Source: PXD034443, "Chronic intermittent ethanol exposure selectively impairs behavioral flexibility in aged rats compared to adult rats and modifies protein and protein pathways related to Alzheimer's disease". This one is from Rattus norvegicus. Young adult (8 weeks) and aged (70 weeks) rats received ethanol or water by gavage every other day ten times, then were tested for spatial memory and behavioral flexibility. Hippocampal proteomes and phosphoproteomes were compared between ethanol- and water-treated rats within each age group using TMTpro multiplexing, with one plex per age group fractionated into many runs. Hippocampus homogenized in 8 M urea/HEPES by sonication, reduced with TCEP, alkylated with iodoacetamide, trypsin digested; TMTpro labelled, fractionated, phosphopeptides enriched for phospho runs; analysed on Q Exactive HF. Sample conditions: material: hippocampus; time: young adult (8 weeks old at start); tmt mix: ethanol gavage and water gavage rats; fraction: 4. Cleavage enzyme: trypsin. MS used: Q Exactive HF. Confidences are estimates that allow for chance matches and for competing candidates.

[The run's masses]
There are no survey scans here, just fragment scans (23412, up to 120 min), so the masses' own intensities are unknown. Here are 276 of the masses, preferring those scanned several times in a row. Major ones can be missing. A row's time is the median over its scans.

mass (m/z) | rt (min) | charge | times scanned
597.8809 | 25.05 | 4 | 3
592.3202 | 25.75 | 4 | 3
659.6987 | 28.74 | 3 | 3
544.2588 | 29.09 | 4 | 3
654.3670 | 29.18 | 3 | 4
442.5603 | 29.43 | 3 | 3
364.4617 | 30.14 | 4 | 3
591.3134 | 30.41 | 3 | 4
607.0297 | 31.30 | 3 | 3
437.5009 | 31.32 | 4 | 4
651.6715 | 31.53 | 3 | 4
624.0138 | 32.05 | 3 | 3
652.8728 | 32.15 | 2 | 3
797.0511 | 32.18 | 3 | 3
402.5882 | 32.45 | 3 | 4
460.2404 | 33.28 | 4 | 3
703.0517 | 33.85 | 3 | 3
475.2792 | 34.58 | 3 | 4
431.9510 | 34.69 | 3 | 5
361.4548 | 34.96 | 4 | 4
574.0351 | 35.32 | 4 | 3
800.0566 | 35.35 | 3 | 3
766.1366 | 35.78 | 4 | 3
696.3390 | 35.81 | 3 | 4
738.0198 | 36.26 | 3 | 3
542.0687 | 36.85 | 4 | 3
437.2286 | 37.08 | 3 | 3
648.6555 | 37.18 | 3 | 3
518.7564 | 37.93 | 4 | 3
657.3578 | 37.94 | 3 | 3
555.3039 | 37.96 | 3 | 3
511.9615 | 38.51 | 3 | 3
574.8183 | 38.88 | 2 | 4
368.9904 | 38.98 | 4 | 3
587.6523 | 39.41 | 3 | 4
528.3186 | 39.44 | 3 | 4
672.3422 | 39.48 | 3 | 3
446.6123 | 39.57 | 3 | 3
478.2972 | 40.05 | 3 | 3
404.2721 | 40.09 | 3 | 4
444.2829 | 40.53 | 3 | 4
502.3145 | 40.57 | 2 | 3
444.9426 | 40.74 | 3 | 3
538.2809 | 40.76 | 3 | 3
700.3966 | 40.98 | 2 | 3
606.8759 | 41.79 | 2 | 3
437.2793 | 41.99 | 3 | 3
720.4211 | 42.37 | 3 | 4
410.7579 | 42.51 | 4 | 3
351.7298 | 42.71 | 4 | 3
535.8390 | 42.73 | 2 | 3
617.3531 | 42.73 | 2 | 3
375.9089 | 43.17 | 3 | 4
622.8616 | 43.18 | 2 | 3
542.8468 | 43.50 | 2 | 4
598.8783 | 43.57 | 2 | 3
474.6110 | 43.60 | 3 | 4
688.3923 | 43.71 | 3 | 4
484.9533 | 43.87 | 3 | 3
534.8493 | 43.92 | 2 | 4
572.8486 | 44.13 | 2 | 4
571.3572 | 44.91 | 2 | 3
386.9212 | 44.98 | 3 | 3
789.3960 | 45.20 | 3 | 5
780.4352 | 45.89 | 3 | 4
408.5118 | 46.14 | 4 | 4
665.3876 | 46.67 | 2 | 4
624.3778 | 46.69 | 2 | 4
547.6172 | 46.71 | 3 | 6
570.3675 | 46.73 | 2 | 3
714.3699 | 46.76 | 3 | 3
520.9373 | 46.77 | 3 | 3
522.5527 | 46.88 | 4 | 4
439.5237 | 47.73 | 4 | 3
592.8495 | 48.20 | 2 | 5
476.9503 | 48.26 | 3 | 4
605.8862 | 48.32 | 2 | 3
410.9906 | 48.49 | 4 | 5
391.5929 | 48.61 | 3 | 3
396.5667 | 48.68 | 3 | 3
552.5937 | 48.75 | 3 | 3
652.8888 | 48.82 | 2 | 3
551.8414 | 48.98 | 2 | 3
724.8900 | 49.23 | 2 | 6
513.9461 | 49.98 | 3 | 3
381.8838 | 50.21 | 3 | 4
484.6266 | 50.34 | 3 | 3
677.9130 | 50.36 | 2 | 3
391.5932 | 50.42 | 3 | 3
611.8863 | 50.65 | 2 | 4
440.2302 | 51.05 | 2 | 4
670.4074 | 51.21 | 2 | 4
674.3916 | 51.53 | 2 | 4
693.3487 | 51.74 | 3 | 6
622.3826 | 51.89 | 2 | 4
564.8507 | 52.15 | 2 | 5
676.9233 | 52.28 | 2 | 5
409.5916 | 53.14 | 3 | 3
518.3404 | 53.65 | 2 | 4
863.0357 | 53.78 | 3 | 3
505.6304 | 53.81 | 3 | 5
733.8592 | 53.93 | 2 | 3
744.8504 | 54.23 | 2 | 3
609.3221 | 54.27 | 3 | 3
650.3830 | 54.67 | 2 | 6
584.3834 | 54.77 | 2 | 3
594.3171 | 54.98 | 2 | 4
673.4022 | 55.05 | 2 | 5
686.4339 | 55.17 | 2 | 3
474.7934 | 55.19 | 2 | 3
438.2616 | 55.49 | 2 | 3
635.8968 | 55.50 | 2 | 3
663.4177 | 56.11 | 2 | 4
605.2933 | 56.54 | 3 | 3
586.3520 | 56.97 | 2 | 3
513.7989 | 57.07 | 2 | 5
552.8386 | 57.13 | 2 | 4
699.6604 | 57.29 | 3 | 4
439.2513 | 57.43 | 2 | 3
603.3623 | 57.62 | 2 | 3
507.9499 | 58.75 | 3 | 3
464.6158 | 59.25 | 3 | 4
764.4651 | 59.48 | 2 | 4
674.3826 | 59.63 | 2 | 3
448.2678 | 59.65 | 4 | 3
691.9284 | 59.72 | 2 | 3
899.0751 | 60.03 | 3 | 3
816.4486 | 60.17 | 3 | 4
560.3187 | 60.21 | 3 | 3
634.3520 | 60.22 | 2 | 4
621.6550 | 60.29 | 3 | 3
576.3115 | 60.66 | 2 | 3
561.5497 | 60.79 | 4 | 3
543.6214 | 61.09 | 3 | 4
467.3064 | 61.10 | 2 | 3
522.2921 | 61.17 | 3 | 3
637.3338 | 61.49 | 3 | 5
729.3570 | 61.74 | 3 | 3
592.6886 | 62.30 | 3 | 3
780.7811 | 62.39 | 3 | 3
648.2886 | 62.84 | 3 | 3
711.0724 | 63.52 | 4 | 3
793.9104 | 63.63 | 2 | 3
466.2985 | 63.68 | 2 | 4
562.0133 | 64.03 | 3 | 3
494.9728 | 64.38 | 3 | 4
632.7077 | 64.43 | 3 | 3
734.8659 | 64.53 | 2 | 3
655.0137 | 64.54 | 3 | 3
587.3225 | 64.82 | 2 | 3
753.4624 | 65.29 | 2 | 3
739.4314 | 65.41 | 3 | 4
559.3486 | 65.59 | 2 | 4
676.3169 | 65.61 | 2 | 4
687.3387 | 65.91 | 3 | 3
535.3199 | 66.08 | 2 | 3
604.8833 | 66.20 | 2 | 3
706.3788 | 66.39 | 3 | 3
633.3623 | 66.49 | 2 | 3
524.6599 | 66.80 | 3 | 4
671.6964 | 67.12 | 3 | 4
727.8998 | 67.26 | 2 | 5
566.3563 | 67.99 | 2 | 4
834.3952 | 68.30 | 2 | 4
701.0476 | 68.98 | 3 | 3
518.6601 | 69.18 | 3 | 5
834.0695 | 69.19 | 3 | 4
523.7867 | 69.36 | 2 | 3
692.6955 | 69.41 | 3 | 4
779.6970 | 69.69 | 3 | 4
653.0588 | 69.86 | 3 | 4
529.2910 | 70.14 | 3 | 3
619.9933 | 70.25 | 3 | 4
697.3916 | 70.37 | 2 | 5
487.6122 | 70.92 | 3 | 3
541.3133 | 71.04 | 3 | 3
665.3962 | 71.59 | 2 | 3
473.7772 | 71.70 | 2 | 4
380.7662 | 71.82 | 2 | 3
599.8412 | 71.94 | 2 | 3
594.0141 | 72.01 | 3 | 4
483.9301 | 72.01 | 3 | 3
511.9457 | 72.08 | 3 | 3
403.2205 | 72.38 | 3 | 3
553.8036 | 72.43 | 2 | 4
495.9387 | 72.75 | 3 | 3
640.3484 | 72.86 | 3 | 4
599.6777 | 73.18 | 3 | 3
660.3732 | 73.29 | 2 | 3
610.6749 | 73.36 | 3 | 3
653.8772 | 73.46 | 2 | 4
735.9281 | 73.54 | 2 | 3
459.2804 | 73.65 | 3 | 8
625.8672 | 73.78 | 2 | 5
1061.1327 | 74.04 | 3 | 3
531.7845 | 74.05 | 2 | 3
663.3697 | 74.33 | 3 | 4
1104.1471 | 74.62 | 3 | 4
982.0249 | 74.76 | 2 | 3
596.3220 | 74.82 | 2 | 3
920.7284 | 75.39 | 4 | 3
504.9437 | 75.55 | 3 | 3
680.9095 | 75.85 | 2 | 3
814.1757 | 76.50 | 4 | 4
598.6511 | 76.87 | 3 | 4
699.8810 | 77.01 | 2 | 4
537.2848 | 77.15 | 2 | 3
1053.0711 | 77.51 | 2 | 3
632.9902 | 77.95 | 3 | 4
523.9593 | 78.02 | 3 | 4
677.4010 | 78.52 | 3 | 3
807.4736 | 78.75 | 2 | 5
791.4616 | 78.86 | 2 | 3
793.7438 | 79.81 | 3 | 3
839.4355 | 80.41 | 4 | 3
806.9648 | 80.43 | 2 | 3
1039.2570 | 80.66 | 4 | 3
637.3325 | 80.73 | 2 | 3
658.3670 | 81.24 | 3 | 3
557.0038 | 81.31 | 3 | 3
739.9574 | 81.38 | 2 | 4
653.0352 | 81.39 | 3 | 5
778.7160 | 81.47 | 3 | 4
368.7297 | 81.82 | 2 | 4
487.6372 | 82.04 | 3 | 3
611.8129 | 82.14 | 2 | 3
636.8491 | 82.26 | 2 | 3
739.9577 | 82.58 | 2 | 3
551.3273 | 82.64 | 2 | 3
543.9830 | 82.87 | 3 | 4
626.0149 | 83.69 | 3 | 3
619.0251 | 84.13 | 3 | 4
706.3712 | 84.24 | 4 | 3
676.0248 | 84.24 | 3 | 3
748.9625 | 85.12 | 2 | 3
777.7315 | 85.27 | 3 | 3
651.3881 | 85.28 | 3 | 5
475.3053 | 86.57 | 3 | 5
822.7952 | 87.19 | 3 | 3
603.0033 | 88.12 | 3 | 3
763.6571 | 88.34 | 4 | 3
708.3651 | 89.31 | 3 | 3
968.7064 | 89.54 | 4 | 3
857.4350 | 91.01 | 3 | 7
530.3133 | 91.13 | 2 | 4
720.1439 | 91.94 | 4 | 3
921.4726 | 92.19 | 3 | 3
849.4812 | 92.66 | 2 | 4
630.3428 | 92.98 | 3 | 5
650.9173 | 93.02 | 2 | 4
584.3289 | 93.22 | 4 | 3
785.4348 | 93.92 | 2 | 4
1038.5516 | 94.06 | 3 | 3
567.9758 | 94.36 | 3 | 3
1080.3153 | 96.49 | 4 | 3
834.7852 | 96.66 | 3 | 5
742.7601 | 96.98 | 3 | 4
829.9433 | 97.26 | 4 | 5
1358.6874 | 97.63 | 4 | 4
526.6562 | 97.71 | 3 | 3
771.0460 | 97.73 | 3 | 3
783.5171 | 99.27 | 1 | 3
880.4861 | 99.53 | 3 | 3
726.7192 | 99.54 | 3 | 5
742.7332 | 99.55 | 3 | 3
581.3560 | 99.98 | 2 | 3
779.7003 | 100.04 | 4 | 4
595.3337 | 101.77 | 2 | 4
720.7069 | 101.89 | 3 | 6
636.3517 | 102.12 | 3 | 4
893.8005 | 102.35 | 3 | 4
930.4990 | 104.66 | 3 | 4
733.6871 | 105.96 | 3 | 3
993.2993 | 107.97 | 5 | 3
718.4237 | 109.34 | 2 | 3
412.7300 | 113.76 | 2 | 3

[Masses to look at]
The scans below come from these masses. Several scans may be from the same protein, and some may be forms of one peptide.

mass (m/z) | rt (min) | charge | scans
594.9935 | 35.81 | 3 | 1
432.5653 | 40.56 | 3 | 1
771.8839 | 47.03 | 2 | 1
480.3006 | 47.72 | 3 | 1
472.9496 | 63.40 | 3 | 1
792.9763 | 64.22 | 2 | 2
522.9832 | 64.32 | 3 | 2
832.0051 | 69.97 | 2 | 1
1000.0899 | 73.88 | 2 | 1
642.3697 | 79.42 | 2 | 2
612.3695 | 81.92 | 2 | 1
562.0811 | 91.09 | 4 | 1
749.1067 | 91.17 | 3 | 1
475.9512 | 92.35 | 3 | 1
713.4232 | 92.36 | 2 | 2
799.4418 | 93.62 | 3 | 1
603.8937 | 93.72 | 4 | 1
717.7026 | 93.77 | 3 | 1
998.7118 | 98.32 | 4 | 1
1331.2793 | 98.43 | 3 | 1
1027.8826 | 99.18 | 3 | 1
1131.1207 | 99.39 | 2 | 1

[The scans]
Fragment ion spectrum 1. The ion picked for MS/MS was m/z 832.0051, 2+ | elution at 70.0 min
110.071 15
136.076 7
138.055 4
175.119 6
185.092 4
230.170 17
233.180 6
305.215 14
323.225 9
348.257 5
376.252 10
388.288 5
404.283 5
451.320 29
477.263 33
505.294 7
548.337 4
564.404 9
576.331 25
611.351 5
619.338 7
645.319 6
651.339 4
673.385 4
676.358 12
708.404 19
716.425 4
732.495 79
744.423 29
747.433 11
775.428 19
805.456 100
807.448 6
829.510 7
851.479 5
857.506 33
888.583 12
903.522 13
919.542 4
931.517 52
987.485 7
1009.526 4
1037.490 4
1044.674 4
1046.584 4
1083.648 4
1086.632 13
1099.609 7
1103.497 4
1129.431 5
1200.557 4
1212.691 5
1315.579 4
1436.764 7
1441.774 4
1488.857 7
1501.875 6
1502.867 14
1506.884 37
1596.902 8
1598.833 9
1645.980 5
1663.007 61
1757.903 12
Fragment ions:
ion	m/z
y1 +K[TMTpro]	451.320
y2 +I	564.404
y4 +PA	732.495
y6 +GV	888.583
y8 +GV	1044.674
b1 +[TMTpro]-A	376.252
b2 +E	505.294
b3 +N	619.338
b4 +G	676.358
b5 +V	775.428
b7 +GV	931.517
b9 +PA	1099.609
b10 +I	1212.691
a1	348.257
a5	747.433
a7	903.522
precursor	1663.007
intact tag	305.215
Best candidate: [TMTpro]-AENGVGVPAIK[TMTpro] (confidence 99%)
Protein: MAM domain-containing glycosylphosphatidylinositol anchor protein 1 (Mdga1, P85171)

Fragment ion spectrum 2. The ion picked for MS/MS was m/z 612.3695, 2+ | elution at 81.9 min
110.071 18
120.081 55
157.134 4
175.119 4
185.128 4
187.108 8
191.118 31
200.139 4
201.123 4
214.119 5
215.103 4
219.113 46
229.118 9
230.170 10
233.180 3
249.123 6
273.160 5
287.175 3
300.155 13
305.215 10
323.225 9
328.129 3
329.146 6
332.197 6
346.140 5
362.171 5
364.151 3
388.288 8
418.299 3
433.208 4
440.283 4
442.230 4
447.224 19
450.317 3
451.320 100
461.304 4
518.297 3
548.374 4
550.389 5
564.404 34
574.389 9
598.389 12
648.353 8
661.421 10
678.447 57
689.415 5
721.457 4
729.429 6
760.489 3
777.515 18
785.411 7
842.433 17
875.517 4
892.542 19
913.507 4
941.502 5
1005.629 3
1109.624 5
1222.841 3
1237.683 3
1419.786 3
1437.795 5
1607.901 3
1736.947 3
Fragment ions:
ion	m/z
y1 +K[TMTpro]	451.320
y2 +I	564.404
y3 +N	678.447
y4 +V	777.515
y5 +D	892.542
y6 +L	1005.629
b2 +FA	219.113
b3 +L	332.197
b4 +D	447.224
y3-NH3	661.421
y4-NH3	760.489
y5-NH3	875.517
a2	191.118
AL-CO internal	157.134
AL internal	185.128
DV-CO internal	187.108
LD-CO internal	201.123
VN internal	214.119
DV internal	215.103
LD internal	229.118
ALD internal	300.155
DVN internal	329.146
LDVN internal	442.230
imm(F)	120.081
intact tag	305.215
Best candidate: FALDVNIK[TMTpro] (confidence 99%)
Protein: Vacuolar protein sorting 13 homolog A (Vps13a, A0ABK0LDG7)

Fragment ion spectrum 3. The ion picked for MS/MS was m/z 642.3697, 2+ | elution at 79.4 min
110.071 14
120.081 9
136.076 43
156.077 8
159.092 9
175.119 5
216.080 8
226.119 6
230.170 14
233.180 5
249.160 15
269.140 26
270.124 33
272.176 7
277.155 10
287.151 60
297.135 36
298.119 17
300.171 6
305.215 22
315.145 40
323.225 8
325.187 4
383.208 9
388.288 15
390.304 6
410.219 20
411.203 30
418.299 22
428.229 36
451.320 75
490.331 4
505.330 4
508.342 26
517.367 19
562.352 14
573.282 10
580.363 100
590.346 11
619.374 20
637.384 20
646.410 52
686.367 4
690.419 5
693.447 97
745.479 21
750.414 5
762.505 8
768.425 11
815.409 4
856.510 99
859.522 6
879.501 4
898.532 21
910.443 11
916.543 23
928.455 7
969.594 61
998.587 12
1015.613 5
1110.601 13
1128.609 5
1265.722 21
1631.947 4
Fragment ions:
ion	m/z
y1 +K[TMTpro]	451.320
y2 +E	580.363
y3 +L	693.447
y4 +Y	856.510
y5 +L	969.594
b2 +QW	315.145
b3 +L	428.229
y2-H2O	562.352
b2-H2O	297.135
b2-NH3	298.119
b3-H2O	410.219
b3-NH3	411.203
b4-H2O	573.282
b5-H2O	686.367
b6-H2O	815.409
a2	287.151
LY-CO internal	249.160
WL-CO internal	272.176
LY internal	277.155
WL internal	300.171
imm(Y)	136.076
imm(W)	159.092
intact tag	305.215
Best candidate: QWLYLEK[TMTpro] (confidence 99%)
Protein: Heat shock 70 kDa protein 12A (Hspa12a, A0A8I6A691)

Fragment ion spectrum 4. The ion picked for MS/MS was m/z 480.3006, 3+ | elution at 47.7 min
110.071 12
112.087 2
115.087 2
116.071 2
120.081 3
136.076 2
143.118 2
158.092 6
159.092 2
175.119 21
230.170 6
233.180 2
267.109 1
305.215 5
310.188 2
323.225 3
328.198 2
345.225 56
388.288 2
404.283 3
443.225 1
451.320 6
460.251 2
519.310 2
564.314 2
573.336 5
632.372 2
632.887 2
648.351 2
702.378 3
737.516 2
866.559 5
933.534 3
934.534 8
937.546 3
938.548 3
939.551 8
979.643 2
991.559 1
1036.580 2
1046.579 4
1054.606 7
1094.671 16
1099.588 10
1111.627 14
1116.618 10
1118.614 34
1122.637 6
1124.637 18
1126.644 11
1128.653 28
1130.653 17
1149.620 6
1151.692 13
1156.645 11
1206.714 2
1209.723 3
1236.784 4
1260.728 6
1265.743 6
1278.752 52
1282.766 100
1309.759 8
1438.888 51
Fragment ions:
ion	m/z
y1 +R	175.119
y3 +GL	345.225
y4 +D	460.251
y5 +L	573.336
y6 +E	702.378
b1 +[TMTpro]-K[TMTpro]	737.516
b2 +E	866.559
b3 +L	979.643
b4 +D	1094.671
b5 +G	1151.692
b6^2 +L	632.887
y1-NH3	158.092
y3-NH3	328.198
y4-NH3	443.225
precursor	1438.888
imm(R-NH3)	112.087
intact tag	305.215
Best candidate: [TMTpro]-K[TMTpro]ELDGLR (confidence 99%)
Protein: Ras-related protein Rab-15 (Rab15, P35289)

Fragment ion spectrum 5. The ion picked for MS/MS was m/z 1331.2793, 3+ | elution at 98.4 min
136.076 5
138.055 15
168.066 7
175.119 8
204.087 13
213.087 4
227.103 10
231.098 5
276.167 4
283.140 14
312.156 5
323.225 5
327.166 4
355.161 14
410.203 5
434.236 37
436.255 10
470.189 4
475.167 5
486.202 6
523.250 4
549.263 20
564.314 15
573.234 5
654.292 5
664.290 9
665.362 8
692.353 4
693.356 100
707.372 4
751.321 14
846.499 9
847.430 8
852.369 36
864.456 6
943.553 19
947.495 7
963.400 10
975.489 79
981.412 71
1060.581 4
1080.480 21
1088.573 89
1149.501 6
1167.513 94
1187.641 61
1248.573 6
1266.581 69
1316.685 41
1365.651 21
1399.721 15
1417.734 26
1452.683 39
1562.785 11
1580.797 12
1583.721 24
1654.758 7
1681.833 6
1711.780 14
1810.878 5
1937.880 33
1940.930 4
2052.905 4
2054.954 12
Fragment ions:
ion	m/z
y1 +R	175.119
y2 +T	276.167
y4 +GT	434.236
y5 +D	549.263
y6 +D	664.290
y7 +S	751.321
y8 +T	852.369
y9 +E	981.412
y10 +V	1080.480
y11 +S	1167.513
y12 +V	1266.581
y13 +V	1365.651
y14 +S	1452.683
y15 +M	1583.721
y16 +A	1654.758
y17 +G	1711.780
y19 +PE	1937.880
y20 +D	2052.905
b1 +[TMTpro]-M	436.255
b2 +Q	564.314
b3 +E	693.356
b5 +PG	847.430
b6 +Q	975.489
b7 +I	1088.573
b8 +V	1187.641
b9 +E	1316.685
b10 +T	1417.734
b11 +Y	1580.797
b12 +T	1681.833
b13 +E	1810.878
b15 +ED	2054.954
y9-H2O	963.400
y11-H2O	1149.501
y12-H2O	1248.573
b10-H2O	1399.721
b11-H2O	1562.785
a3	665.362
a6	947.495
a7	1060.581
DP internal	213.087
EP internal	227.103
ET internal	231.098
PGQ internal	283.140
QEP internal	355.161
TEED internal	475.167
PEGAM internal	486.202
PEGAMS internal	573.234
imm(Y)	136.076
Best candidate: [TMTpro]-MQEPGQIVETYTEEDPEGAMSVVSVETSDDGTTR (confidence 99%)
Protein: Catenin delta 1 (Ctnnd1, A0ABK0LIE1)

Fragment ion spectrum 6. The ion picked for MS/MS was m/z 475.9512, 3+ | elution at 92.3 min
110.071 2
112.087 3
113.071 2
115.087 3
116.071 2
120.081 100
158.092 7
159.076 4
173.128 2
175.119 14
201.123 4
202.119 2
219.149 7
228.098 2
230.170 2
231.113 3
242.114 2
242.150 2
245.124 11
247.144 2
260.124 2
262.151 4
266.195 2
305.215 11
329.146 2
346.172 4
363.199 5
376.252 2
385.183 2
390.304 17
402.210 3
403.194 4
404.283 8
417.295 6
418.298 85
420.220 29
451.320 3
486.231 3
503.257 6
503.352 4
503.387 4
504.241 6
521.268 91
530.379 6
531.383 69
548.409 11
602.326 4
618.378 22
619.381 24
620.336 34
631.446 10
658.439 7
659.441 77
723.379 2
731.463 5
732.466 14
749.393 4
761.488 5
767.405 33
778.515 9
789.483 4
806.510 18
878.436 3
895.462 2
Fragment ions:
ion	m/z
y1 +R	175.119
y2 +S	262.151
y3 +T	363.199
y4 +G	420.220
y5 +T	521.268
y6 +V	620.336
y7 +F	767.405
y8 +Q	895.462
b1 +[TMTpro]-L	418.298
b2 +L	531.383
b3 +Q	659.441
b4 +F	806.510
y1-NH3	158.092
y2-NH3	245.124
y3-NH3	346.172
y4-H2O	402.210
y4-NH3	403.194
y5-H2O	503.257
y5-NH3	504.241
y6-H2O	602.326
y7-H2O	749.393
y8-NH3	878.436
b4-NH3	789.483
a1	390.304
a2	503.387
a3	631.446
a4	778.515
TG internal	159.076
VT-CO internal	173.128
VT internal	201.123
FV-CO internal	219.149
TGT-H2O internal	242.114
LQ internal	242.150
FV internal	247.144
TGT internal	260.124
imm(R-NH3)	112.087
imm(F)	120.081
intact tag	305.215
Best candidate: [TMTpro]-LLQFVTGTSR (confidence 99%)
Protein: E3 ubiquitin-protein ligase NEDD4 (Nedd4, Q62940)

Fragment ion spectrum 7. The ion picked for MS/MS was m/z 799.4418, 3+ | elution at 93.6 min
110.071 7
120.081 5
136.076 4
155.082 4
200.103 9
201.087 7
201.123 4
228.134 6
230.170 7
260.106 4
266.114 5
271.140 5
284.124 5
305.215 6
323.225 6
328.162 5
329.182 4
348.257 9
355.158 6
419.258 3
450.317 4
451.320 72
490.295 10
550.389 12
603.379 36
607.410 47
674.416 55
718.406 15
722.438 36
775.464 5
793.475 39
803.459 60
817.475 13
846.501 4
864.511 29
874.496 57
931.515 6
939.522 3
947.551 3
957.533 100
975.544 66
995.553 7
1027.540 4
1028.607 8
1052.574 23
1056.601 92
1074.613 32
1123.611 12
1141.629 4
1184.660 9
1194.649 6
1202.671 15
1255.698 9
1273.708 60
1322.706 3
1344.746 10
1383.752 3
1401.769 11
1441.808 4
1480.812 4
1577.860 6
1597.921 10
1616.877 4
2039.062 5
Fragment ions:
ion	m/z
y1 +K[TMTpro]	451.320
y2 +V	550.389
y3 +G	607.410
y4 +D	722.438
y5 +A	793.475
y6 +A	864.511
y7 +M	995.553
y8 +G	1052.574
y9 +A	1123.611
y10 +A	1194.649
y11 +Q	1322.706
b1 +[TMTpro]-N	419.258
b2 +A	490.295
b3 +L	603.379
b4 +A	674.416
b5 +E	803.459
b6 +A	874.496
b7 +T	975.544
b8 +V	1074.613
b9 +Q	1202.671
b10 +A	1273.708
b11 +A	1344.746
b12 +G	1401.769
y5-H2O	775.464
y6-H2O	846.501
b7-H2O	957.533
b8-H2O	1056.601
b9-H2O	1184.660
b10-H2O	1255.698
b12-H2O	1383.752
a7	947.551
QA internal	200.103
AE internal	201.087
TV internal	201.123
VQ internal	228.134
AGM internal	260.106
QAA internal	271.140
QAAG internal	328.162
TVQ internal	329.182
intact tag	305.215
Best candidate: [TMTpro]-NALAEATVQAAGMAADGVK[TMTpro] (confidence 99%)
Protein: Vacuolar protein sorting 13 homolog A (Vps13a, A0ABK0LDG7)

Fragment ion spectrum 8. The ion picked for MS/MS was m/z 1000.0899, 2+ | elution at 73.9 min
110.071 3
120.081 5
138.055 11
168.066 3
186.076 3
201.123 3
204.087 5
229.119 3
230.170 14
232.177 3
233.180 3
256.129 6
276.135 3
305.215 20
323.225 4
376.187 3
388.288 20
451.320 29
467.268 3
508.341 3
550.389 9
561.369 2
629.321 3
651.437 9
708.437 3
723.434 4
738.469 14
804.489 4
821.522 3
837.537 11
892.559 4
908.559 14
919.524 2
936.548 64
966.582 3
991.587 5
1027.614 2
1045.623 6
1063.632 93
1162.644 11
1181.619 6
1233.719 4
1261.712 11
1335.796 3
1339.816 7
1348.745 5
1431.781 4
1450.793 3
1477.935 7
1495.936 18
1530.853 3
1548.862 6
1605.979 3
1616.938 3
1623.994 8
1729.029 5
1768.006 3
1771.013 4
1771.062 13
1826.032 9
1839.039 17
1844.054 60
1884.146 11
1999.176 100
Fragment ions:
ion	m/z
y1 +K[TMTpro]	451.320
y2 +V	550.389
y3 +T	651.437
y4 +S	738.469
y5 +V	837.537
y6 +E	966.582
y7 +P	1063.632
y8 +K[TMTpro]	1495.936
y9 +Q	1623.994
y10 +F	1771.062
y11 +L	1884.146
b2 +DL	229.119
b3 +F	376.187
b5 +QK[TMTpro]	936.548
b7 +PE	1162.644
b8 +V	1261.712
b9 +S	1348.745
b11 +TV	1548.862
y7-H2O	1045.623
y8-H2O	1477.935
y9-H2O	1605.979
b5-NH3	919.524
b10-H2O	1431.781
b11-H2O	1530.853
a2	201.123
a5	908.559
a8	1233.719
precursor	1999.176
FQ internal	276.135
QK[TMTpro] internal	561.369
FQK[TMTpro] internal	708.437
LFQK[TMTpro] internal	821.522
imm(F)	120.081
intact tag	305.215
Best candidate: DLFQK[TMTpro]PEVSTVK[TMTpro] (confidence 99%)
Protein: Heat shock 70 kDa protein 12A (Hspa12a, A0A8I6A691)

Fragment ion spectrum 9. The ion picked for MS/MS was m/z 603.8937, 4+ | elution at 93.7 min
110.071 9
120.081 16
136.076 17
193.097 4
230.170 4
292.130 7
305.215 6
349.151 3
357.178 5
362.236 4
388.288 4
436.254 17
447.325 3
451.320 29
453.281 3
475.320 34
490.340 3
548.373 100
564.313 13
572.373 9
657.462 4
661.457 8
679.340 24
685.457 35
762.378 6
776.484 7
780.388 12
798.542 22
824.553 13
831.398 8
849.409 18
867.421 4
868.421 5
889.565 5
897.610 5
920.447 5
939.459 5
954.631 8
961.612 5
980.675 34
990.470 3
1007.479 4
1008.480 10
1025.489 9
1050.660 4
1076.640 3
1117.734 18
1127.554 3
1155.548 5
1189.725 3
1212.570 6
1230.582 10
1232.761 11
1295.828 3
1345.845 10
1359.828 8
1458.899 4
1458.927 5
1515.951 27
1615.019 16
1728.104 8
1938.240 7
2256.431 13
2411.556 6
Fragment ions:
ion	m/z
y1 +K[TMTpro]	451.320
y3 +PK[TMTpro]	980.675
y4 +H	1117.734
y5 +D	1232.761
y6 +L	1345.845
y7 +L	1458.927
y8 +G	1515.951
y9 +V	1615.019
y10 +L	1728.104
y12 +PI	1938.240
b1 +[TMTpro]-G	362.236
b2 +I	475.320
b3 +P	572.373
b4 +I	685.457
b5 +L	798.542
b6 +V	897.610
b7 +G	954.631
b10 +LLD	1295.828
a2	447.325
a4	657.462
imm(H)	110.071
intact tag	305.215
Best candidate: [TMTpro]-GIPILVGLLDHPK[TMTpro]K[TMTpro] (confidence 98%)
Protein: Catenin delta 1 (Ctnnd1, A0ABK0LIE1)

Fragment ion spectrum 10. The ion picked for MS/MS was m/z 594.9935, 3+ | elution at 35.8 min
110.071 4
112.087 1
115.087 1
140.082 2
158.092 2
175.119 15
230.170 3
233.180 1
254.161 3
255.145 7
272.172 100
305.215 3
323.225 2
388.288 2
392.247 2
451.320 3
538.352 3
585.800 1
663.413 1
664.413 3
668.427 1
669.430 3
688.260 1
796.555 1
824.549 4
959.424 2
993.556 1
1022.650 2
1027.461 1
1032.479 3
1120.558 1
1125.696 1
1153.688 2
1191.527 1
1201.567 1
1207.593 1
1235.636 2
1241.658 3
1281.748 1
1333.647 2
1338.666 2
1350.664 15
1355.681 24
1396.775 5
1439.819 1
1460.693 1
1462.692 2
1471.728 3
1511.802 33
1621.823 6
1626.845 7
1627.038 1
Fragment ions:
ion	m/z
y1 +R	175.119
y2 +P	272.172
y8	959.424
b1 +[TMTpro]-S	392.247
b2 +K[TMTpro]	824.549
b4 +PT	1022.650
b5 +M	1153.688
b6 +Q	1281.748
b7 +D	1396.775
b8 +D	1511.802
y1-NH3	158.092
y2-H2O	254.161
y2-NH3	255.145
a2	796.555
a5	1125.696
PTMQDD internal	688.260
imm(R-NH3)	112.087
intact tag	305.215
Best candidate: [TMTpro]-SK[TMTpro]PTMQDDPR (confidence 99%)
Protein: E3 ubiquitin-protein ligase NEDD4 (Nedd4, Q62940)

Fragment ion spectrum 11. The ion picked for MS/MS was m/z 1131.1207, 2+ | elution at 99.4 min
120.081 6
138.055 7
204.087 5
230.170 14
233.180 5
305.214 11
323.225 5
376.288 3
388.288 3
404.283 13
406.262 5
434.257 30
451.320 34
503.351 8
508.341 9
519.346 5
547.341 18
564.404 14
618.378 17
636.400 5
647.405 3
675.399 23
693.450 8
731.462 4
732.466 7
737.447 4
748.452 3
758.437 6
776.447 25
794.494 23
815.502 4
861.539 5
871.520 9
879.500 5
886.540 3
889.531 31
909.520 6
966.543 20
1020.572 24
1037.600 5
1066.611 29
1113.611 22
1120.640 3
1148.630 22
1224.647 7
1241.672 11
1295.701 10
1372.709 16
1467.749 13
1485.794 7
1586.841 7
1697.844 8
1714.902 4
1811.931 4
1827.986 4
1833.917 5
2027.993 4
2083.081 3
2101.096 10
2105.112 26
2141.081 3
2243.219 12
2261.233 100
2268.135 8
Fragment ions:
ion	m/z
y1 +K[TMTpro]	451.320
y2 +I	564.404
y3 +E	693.450
y4 +T	794.494
y5 +D	909.520
y6 +G	966.543
y7 +F	1113.611
y8 +Q	1241.672
y9 +M	1372.709
y10 +L	1485.794
y11 +T	1586.841
y12 +Q	1714.902
y13 +I	1827.986
b1 +[TMTpro]-E	434.257
b2 +I	547.341
b3 +Q	675.399
b4 +T	776.447
b5 +L	889.531
b6 +M	1020.572
b7 +Q	1148.630
b8 +F	1295.701
b10 +GD	1467.749
b12 +TE	1697.844
y8-NH3	1224.647
b4-H2O	758.437
b5-H2O	871.520
a1	406.262
a2	519.346
a3	647.405
a4	748.452
a5	861.539
a7	1120.640
precursor	2261.233
imm(F)	120.081
intact tag	305.214
Best candidate: [TMTpro]-EIQTLMQFGDTEIK[TMTpro] (confidence 99%)
Protein: Heat shock 70 kDa protein 12A (Hspa12a, A0A8I6A691)

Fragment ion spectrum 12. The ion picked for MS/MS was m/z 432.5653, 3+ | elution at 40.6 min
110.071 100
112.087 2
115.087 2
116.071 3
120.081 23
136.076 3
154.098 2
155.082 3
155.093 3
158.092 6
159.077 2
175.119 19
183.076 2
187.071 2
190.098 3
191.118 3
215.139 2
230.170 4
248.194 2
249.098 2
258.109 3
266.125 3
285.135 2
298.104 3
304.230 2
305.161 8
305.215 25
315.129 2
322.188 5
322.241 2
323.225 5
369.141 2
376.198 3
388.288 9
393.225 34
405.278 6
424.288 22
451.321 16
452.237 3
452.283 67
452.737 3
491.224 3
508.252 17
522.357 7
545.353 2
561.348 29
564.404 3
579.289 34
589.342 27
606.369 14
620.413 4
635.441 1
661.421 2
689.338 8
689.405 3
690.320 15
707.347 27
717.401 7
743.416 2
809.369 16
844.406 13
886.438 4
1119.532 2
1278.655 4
Fragment ions:
ion	m/z
y1 +R	175.119
y2 +F	322.188
y3 +A	393.225
y4 +D	508.252
y5 +A	579.289
y6 +Q	707.347
y7 +H	844.406
b1 +[TMTpro]-F	452.283
b2 +H	589.342
b3 +Q	717.401
b5^2 +AD	452.237
y1-NH3	158.092
y2-NH3	305.161
y3-NH3	376.198
y4-NH3	491.224
y6-H2O	689.338
y6-NH3	690.320
b5-NH3	886.438
a1	424.288
a2	561.348
a3	689.405
AD-CO internal	159.077
AD internal	187.071
ADA internal	258.109
HQ internal	266.125
QAD internal	315.129
imm(H)	110.071
imm(R-NH3)	112.087
imm(F)	120.081
intact tag	305.215
b5^2 isotope	452.737
Best candidate: [TMTpro]-FHQADAFR (confidence 99%)
Protein: Clavesin-1 (Clvs1, A6JFQ6)

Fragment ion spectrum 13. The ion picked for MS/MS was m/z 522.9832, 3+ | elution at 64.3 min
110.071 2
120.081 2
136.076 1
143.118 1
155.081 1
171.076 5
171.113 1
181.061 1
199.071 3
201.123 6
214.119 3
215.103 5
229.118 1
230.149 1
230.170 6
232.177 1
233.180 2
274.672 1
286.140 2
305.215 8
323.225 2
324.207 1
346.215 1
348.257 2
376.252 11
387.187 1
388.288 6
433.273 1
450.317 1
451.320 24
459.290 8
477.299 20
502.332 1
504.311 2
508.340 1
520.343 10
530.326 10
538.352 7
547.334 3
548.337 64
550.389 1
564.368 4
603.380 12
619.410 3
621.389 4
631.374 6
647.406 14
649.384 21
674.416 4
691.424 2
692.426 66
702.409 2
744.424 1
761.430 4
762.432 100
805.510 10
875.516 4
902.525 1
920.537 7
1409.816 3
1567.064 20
Fragment ions:
ion	m/z
y1 +K[TMTpro]	451.320
y2 +S	538.352
y3 +T[Dehydrated]	621.389
y4 +A	692.426
y5 +I	805.510
y6 +D	920.537
b1 +[TMTpro]-A	376.252
b2 +T	477.299
b3 +A	548.337
b4 +V	647.406
b5 +D	762.432
b6 +I	875.516
y3-H2O	603.380
y4-H2O	674.416
y6-H2O	902.525
b2-H2O	459.290
b3-H2O	530.326
b5-H2O	744.424
a1	348.257
a3	520.343
a4	619.410
AV-CO internal	143.118
AT[Dehydrated] internal	155.081
T[Dehydrated]S internal	171.076
AV internal	171.113
DI-CO internal	201.123
VD internal	215.103
DI internal	229.118
AVD internal	286.140
TAVD internal	387.187
intact tag	305.215
Best candidate: [TMTpro]-ATAVDIAT[Dehydrated]SK[TMTpro] (confidence 50%) / [TMTpro]-ATAVDIATS[Dehydrated]K[TMTpro] (confidence 35%)
Protein: Heat shock 70 kDa protein 12A (Hspa12a, A0A8I6A691)

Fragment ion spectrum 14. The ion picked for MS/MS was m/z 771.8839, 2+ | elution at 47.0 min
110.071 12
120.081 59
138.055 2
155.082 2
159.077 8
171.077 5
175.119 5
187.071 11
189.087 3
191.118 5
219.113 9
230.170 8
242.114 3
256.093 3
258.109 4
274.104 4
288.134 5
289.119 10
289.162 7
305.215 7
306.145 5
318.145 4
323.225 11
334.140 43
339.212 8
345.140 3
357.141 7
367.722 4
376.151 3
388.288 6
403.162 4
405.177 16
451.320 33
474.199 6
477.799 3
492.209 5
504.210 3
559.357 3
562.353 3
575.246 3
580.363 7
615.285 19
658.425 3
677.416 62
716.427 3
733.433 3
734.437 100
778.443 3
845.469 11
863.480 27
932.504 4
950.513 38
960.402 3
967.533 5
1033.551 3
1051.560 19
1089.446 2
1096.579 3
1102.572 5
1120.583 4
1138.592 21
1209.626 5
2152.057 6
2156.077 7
Fragment ions:
ion	m/z
y1 +K[TMTpro]	451.320
y2 +E	580.363
y3 +P	677.416
y4 +G	734.437
y5 +E	863.480
y6 +S	950.513
y7 +T	1051.560
y8 +S	1138.592
y9 +A	1209.626
b2 +DA	187.071
b3 +F	334.140
b4 +A	405.177
b5 +S	492.209
y2-H2O	562.353
y4-H2O	716.427
y5-H2O	845.469
y6-H2O	932.504
y7-H2O	1033.551
y8-H2O	1120.583
b5-H2O	474.199
b6-H2O	575.246
a2	159.077
a3	306.145
GP internal	155.082
ST-H2O internal	171.077
ST internal	189.087
AF-CO internal	191.118
AF internal	219.113
SEG-H2O internal	256.093
SEG internal	274.104
imm(F)	120.081
intact tag	305.215
Best candidate: DAFASTSEGPEK[TMTpro] (confidence 99%)
Protein: Family with sequence similarity 169, member A (Fam169a, A0A8I6G2A6)

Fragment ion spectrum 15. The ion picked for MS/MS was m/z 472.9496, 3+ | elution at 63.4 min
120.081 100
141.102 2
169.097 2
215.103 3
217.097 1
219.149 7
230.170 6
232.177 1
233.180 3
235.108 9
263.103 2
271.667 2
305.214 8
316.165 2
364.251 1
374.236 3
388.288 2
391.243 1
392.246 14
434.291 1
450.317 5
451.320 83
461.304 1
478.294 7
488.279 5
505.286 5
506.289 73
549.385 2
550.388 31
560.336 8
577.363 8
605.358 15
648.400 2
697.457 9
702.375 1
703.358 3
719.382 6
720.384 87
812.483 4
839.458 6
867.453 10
Fragment ions:
ion	m/z
y1 +K[TMTpro]	451.320
y2 +V	550.388
y3 +F	697.457
y4 +D	812.483
b1 +[TMTpro]-S	392.246
b2 +N	506.289
b3 +V	605.358
b4 +D	720.384
b5 +F	867.453
y1-NH3	434.291
b2-H2O	488.279
b4-H2O	702.375
b4-NH3	703.358
a1	364.251
a2	478.294
a3	577.363
a5	839.458
VD internal	215.103
DF-CO internal	235.108
DF internal	263.103
imm(F)	120.081
intact tag	305.214
Best candidate: [TMTpro]-SNVDFVK[TMTpro] (confidence 99%)
Protein: Heat shock 70 kDa protein 12A (Hspa12a, A0A8I6A691)

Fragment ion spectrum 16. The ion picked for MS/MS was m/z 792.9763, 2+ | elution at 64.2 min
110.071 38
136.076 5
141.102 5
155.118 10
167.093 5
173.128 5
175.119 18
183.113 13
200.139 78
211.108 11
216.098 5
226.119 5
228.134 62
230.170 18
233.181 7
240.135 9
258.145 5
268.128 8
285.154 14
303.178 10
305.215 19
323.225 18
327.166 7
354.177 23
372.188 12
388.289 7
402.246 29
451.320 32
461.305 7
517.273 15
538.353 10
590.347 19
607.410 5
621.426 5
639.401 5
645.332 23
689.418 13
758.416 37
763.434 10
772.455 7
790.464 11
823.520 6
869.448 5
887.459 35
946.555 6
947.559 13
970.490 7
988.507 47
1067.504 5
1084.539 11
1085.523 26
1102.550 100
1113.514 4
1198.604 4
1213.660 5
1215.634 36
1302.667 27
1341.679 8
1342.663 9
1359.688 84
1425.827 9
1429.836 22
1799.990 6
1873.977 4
Fragment ions:
ion	m/z
y1 +K[TMTpro]	451.320
y2 +S	538.353
y3 +T	639.401
y5 +IA	823.520
b7	946.555
intact tag	305.215
Best candidate: [TMTpro]-ATAVDIATSK[TMTpro] (confidence 90%)
Protein: Heat shock 70 kDa protein 12A (Hspa12a, A0A8I6A691)

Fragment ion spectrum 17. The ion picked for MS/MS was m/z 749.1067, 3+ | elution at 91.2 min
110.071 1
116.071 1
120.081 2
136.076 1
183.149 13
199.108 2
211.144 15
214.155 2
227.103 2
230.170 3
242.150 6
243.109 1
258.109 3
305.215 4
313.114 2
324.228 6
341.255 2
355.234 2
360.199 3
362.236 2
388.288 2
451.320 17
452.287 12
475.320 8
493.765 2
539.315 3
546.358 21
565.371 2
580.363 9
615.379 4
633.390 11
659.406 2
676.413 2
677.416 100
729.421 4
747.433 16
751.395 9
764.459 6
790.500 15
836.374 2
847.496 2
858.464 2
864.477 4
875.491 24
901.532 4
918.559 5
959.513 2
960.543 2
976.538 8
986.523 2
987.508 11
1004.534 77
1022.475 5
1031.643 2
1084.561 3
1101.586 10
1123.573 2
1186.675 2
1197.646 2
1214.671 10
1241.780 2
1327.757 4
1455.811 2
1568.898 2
Fragment ions:
ion	m/z
y1 +K[TMTpro]	451.320
y2 +E	580.363
y3 +P	677.416
y4 +L	790.500
y5 +Q	918.559
y6 +L	1031.643
y8 +PL	1241.780
b1 +[TMTpro]-G	362.236
b2 +L	475.320
b3 +A	546.358
b4 +S	633.390
b5 +N	747.433
b6 +Q	875.491
b7 +E	1004.534
b8 +P	1101.586
b9 +L	1214.671
b10 +L	1327.757
b11 +Q	1455.811
b12 +L	1568.898
y3-H2O	659.406
y5-NH3	901.532
b4-H2O	615.379
b5-H2O	729.421
b6-NH3	858.464
b7-H2O	986.523
b7-NH3	987.508
b8-NH3	1084.561
b9-NH3	1197.646
a6	847.496
a7	976.538
a9	1186.675
PL-CO internal	183.149
EP-CO internal	199.108
PL internal	211.144
LQ-CO internal	214.155
EP internal	227.103
LQ internal	242.150
NQ internal	243.109
QE internal	258.109
PLL internal	324.228
LLQ internal	355.234
PLLQ internal	452.287
PLLQL internal	565.371
intact tag	305.215
Best candidate: [TMTpro]-GLASNQEPLLQLPEK[TMTpro] (confidence 99%)
Protein: Transforming, acidic coiled-coil containing protein 2 (Tacc2, A0A0G2K598)

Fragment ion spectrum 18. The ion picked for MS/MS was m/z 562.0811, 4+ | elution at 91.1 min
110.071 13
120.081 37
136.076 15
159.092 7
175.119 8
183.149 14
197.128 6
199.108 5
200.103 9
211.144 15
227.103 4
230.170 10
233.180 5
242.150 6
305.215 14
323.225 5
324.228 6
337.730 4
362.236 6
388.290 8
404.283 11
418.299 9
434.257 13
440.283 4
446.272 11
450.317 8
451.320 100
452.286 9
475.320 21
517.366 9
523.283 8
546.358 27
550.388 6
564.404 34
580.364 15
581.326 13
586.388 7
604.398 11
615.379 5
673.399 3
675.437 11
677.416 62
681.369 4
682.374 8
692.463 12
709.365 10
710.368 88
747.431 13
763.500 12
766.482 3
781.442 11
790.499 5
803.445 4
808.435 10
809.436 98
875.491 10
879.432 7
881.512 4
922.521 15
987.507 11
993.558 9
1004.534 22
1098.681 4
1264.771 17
The same neutral mass as scan 17, in a different charge state and at about the same time. Shared peaks include that scan's b3, b5, b6, b7, y1, y2, y3 and y4.
Fragment ions:
ion	m/z
y1 +K[TMTpro]	451.320
y2 +E	580.364
y3 +P	677.416
y4 +L	790.499
b1 +[TMTpro]-G	362.236
b2 +L	475.320
b3 +A	546.358
b5 +SN	747.431
b6 +Q	875.491
b7 +E	1004.534
b4-H2O	615.379
b7-NH3	987.507
PLL internal	324.228
PLLQ internal	452.286
intact tag	305.215
Best candidate: [TMTpro]-GLASNQEPLLQLPEK[TMTpro] (confidence 99%)
Protein: Transforming, acidic coiled-coil containing protein 2 (Tacc2, A0A0G2K598)

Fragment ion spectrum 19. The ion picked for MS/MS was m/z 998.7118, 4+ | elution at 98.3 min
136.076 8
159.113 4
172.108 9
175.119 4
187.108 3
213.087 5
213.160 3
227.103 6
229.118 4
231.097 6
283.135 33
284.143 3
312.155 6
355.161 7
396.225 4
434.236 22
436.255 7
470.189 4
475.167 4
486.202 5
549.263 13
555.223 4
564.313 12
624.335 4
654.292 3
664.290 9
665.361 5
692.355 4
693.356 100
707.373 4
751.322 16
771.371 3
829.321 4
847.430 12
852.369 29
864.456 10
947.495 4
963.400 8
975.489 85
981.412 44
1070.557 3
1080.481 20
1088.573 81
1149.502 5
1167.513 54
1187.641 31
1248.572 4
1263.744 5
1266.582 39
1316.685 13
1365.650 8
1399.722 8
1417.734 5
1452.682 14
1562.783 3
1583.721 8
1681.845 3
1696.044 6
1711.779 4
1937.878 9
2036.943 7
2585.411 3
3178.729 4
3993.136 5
Same neutral mass as scan 5, at another charge and at about the same time. The peaks in common include scan 5's y10, y11, y12, y13, y14, y15, y17 and y19.
Fragment ions:
ion	m/z
y1 +R	175.119
y4 +GTT	434.236
y5 +D	549.263
y6 +D	664.290
y7 +S	751.322
y8 +T	852.369
y9 +E	981.412
y10 +V	1080.481
y11 +S	1167.513
y12 +V	1266.582
y13 +V	1365.650
y14 +S	1452.682
y15 +M	1583.721
y17 +GA	1711.779
y19 +PE	1937.878
b1 +[TMTpro]-M	436.255
b2 +Q	564.313
b3 +E	693.356
b5 +PG	847.430
b6 +Q	975.489
b7 +I	1088.573
b8 +V	1187.641
b9 +E	1316.685
b10 +T	1417.734
b12 +YT	1681.845
y9-H2O	963.400
y11-H2O	1149.502
y12-H2O	1248.572
b7-H2O	1070.557
b10-H2O	1399.722
b11-H2O	1562.783
b15-H2O	2036.943
a3	665.361
a6	947.495
SV-CO internal	159.113
SV internal	187.108
DP internal	213.087
IV internal	213.160
EP internal	227.103
VE internal	229.118
ET internal	231.097
QEP internal	355.161
PGQI internal	396.225
TEED internal	475.167
PEGAM internal	486.202
PGQIVE internal	624.335
imm(Y)	136.076
Best candidate: [TMTpro]-MQEPGQIVETYTEEDPEGAMSVVSVETSDDGTTR (confidence 99%)
Protein: Catenin delta 1 (Ctnnd1, A0ABK0LIE1)

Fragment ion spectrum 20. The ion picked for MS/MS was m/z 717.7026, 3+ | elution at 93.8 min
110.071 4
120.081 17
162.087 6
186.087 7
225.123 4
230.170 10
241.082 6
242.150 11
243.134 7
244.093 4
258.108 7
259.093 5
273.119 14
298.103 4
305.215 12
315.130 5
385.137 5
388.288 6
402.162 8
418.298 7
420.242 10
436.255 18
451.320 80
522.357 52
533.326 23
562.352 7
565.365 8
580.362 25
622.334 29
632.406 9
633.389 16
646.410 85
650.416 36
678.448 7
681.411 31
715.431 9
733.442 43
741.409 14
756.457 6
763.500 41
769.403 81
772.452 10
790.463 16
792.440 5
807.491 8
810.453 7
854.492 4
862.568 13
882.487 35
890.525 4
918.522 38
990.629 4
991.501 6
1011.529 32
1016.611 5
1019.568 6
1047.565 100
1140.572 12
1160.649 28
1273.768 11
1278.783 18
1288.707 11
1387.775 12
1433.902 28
Fragment ions:
ion	m/z
y1 +K[TMTpro]	451.320
y2 +E	580.362
y3 +T	681.411
y4 +E	810.453
b1 +[TMTpro]-M	436.255
b2 +W	622.334
b3 +F	769.403
b4 +L	882.487
b5 +E	1011.529
b6 +E	1140.572
y2-H2O	562.352
y4-H2O	792.440
a3	741.409
a4	854.492
imm(F)	120.081
intact tag	305.215
Best candidate: [TMTpro]-MWFLEESNETEK[TMTpro] (confidence 99%)
Protein: Vacuolar protein sorting 13 homolog A (Vps13a, A0ABK0LDG7)
Likely co-fragmented peptide: [TMTpro]-DIISGQELQVLQAK[TMTpro] [z=3] - y2 522.357, b2 533.326, b3 646.410, y3 650.416, b4 733.442, y4 763.500, b5 790.463, y5 862.568, b6 918.522, y6 990.629, b7 1047.565, b8 1160.649, b9 1288.707, b10 1387.775

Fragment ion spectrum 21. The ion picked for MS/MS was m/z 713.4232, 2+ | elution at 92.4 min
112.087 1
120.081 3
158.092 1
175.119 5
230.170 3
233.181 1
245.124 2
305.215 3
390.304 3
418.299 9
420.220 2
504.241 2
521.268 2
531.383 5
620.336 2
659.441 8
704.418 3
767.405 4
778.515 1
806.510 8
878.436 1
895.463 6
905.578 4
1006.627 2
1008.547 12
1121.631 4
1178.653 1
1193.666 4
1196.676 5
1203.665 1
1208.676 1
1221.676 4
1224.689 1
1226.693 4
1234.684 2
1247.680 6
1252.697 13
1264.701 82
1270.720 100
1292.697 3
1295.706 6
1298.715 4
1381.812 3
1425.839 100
The same neutral mass as scan 6, in a different charge state and at about the same time. The peaks in common include that scan's b3, b4, y1, y4, y5, y6, y7 and y8.
Fragment ions:
ion	m/z
y1 +R	175.119
y4 +GTS	420.220
y5 +T	521.268
y6 +V	620.336
y7 +F	767.405
y8 +Q	895.463
y9 +L	1008.547
b1 +[TMTpro]-L	418.299
b2 +L	531.383
b3 +Q	659.441
b4 +F	806.510
b5 +V	905.578
b6 +T	1006.627
y1-NH3	158.092
y2-NH3	245.124
y5-NH3	504.241
y8-NH3	878.436
a1	390.304
a4	778.515
precursor-H2O^2	704.418
precursor	1425.839
imm(R-NH3)	112.087
imm(F)	120.081
intact tag	305.215
Best candidate: [TMTpro]-LLQFVTGTSR (confidence 98%)
Protein: E3 ubiquitin-protein ligase NEDD4 (Nedd4, Q62940)

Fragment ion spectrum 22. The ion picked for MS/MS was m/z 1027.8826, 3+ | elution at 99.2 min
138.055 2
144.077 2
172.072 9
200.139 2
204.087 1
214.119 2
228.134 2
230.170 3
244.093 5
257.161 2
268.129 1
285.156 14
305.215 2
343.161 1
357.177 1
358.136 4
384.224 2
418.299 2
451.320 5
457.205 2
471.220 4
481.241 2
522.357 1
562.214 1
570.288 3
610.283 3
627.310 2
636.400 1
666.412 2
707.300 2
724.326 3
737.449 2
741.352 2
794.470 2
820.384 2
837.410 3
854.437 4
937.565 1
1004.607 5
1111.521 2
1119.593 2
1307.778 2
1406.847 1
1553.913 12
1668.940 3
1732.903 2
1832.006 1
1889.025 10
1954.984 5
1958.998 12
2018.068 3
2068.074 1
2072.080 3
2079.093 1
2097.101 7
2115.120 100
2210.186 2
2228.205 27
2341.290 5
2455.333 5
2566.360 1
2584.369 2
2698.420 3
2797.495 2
Fragment ions:
ion	m/z
y1 +K[TMTpro]	451.320
y2 +A	522.357
y3 +N	636.400
y5 +SA	794.470
y7 +PI	1004.607
y9 +FR	1307.778
y10 +V	1406.847
y11 +F	1553.913
y12 +D	1668.940
y13 +Y	1832.006
y14 +G	1889.025
y15 +E	2018.068
y16 +P	2115.120
y17 +I	2228.205
y18 +I	2341.290
y19 +N	2455.333
y20 +E	2584.369
y21 +N	2698.420
y22 +V	2797.495
b2 +NG	172.072
b3 +I	285.156
b4 +V	384.224
b6 +NE	627.310
b7 +N	741.352
b8 +I	854.437
y16-H2O	2097.101
y17-H2O	2210.186
y20-H2O	2566.360
b3-NH3	268.129
b5-NH3	481.241
b6-NH3	610.283
b7-NH3	724.326
b8-NH3	837.410
a2	144.077
a3	257.161
NI-CO internal	200.139
VN internal	214.119
NI internal	228.134
NE internal	244.093
VNE internal	343.161
ENI internal	357.177
NEN internal	358.136
VNEN internal	457.205
NENI internal	471.220
PEGYD internal	562.214
intact tag	305.215
Best candidate: NGIVNENIIPEGYDFVFRPISANAK[TMTpro] (confidence 99%)
Protein: Vacuolar protein sorting 13 homolog A (Vps13a, A0ABK0LDG7)

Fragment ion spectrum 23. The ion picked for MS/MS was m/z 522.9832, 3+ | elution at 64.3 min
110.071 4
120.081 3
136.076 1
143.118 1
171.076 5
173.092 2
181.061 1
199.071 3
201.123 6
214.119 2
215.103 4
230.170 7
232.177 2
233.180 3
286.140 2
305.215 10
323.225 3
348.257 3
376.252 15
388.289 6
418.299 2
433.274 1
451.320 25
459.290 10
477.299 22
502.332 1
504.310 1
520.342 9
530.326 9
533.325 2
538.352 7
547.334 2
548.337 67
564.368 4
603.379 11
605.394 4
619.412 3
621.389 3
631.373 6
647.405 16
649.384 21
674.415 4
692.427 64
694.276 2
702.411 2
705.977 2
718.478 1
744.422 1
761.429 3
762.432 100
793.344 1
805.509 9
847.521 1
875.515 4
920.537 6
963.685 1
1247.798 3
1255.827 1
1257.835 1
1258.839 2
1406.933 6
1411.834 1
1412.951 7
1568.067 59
Relative to scan 16, this peptide measures about 18.01 Da lighter. The peaks in common include that scan's y1 and y2. Shifted by that mass: that scan's y3 to 621.389, y5 to 805.509.
Fragment ions:
ion	m/z
y1 +K[TMTpro]	451.320
y2 +S	538.352
y3 +T[Dehydrated]	621.389
y4 +A	692.427
y5 +I	805.509
y6 +D	920.537
b1 +[TMTpro]-A	376.252
b2 +T	477.299
b3 +A	548.337
b4 +V	647.405
b5 +D	762.432
b6 +I	875.515
y3-H2O	603.379
y4-H2O	674.415
b2-H2O	459.290
b3-H2O	530.326
b5-H2O	744.422
a1	348.257
a3	520.342
a4	619.412
a6	847.521
T[Dehydrated]S internal	171.076
TA internal	173.092
VD internal	215.103
AVD internal	286.140
intact tag	305.215
Best candidate: [TMTpro]-ATAVDIAT[Dehydrated]SK[TMTpro] (confidence 55%) / [TMTpro]-ATAVDIATS[Dehydrated]K[TMTpro] (confidence 35%)
Protein: Heat shock 70 kDa protein 12A (Hspa12a, A0A8I6A691)

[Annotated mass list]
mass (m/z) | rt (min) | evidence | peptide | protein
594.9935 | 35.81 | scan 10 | [TMTpro]-SK[TMTpro]PTMQDDPR | Nedd4
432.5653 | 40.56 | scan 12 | [TMTpro]-FHQADAFR | Clvs1
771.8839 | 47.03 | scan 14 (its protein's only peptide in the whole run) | DAFASTSEGPEK[TMTpro] | Fam169a (rests on one peptide)
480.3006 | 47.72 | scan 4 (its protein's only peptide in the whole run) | [TMTpro]-K[TMTpro]ELDGLR | Rab15 (rests on one peptide)
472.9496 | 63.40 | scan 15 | [TMTpro]-SNVDFVK[TMTpro] | Hspa12a
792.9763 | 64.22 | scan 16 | [TMTpro]-ATAVDIATSK[TMTpro] | Hspa12a
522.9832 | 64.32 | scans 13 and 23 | [TMTpro]-ATAVDIAT[Dehydrated]SK[TMTpro] (site uncertain) | Hspa12a
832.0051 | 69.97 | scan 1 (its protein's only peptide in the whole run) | [TMTpro]-AENGVGVPAIK[TMTpro] | Mdga1 (rests on one peptide)
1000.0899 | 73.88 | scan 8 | DLFQK[TMTpro]PEVSTVK[TMTpro] | Hspa12a
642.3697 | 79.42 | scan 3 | QWLYLEK[TMTpro] | Hspa12a
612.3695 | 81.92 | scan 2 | FALDVNIK[TMTpro] | Vps13a
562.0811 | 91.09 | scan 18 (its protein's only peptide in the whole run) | [TMTpro]-GLASNQEPLLQLPEK[TMTpro] | Tacc2 (rests on one peptide)
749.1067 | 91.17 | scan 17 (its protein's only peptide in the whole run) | [TMTpro]-GLASNQEPLLQLPEK[TMTpro] | Tacc2 (rests on one peptide)
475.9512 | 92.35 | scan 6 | [TMTpro]-LLQFVTGTSR | Nedd4
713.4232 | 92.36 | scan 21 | [TMTpro]-LLQFVTGTSR | Nedd4
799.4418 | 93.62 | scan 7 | [TMTpro]-NALAEATVQAAGMAADGVK[TMTpro] | Vps13a
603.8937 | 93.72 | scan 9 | [TMTpro]-GIPILVGLLDHPK[TMTpro]K[TMTpro] | Ctnnd1
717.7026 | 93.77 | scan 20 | [TMTpro]-MWFLEESNETEK[TMTpro] | Vps13a
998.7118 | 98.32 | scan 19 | [TMTpro]-MQEPGQIVETYTEEDPEGAMSVVSVETSDDGTTR | Ctnnd1
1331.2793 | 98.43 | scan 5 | [TMTpro]-MQEPGQIVETYTEEDPEGAMSVVSVETSDDGTTR | Ctnnd1
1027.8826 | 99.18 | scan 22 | NGIVNENIIPEGYDFVFRPISANAK[TMTpro] | Vps13a
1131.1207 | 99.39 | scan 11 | [TMTpro]-EIQTLMQFGDTEIK[TMTpro] | Hspa12a

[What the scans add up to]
- Scans 2, 7, 20 and 22: 4 peptides of Vacuolar protein sorting 13 homolog A (Vps13a, A0ABK0LDG7). These scans cover residues 237-261, 1176-1194, 1203-1210 and 1690-1701 of its 3078 residues.
- Scans 3, 8, 11, 13, 15, 16 and 23: 5 peptides of Heat shock 70 kDa protein 12A (Hspa12a, A0A8I6A691). These scans cover residues 148-154, 444-450, 481-492 and 657-680 of its 691 residues.
- Scans 5, 9 and 19: 2 peptides of Catenin delta 1 (Ctnnd1, A0ABK0LIE1). These scans cover residues 102-135 and 409-422 of its 967 residues.
- Scans 6, 10 and 21: 2 peptides of E3 ubiquitin-protein ligase NEDD4 (Nedd4, Q62940). These scans cover residues 431-440 and 810-819 of its 887 residues.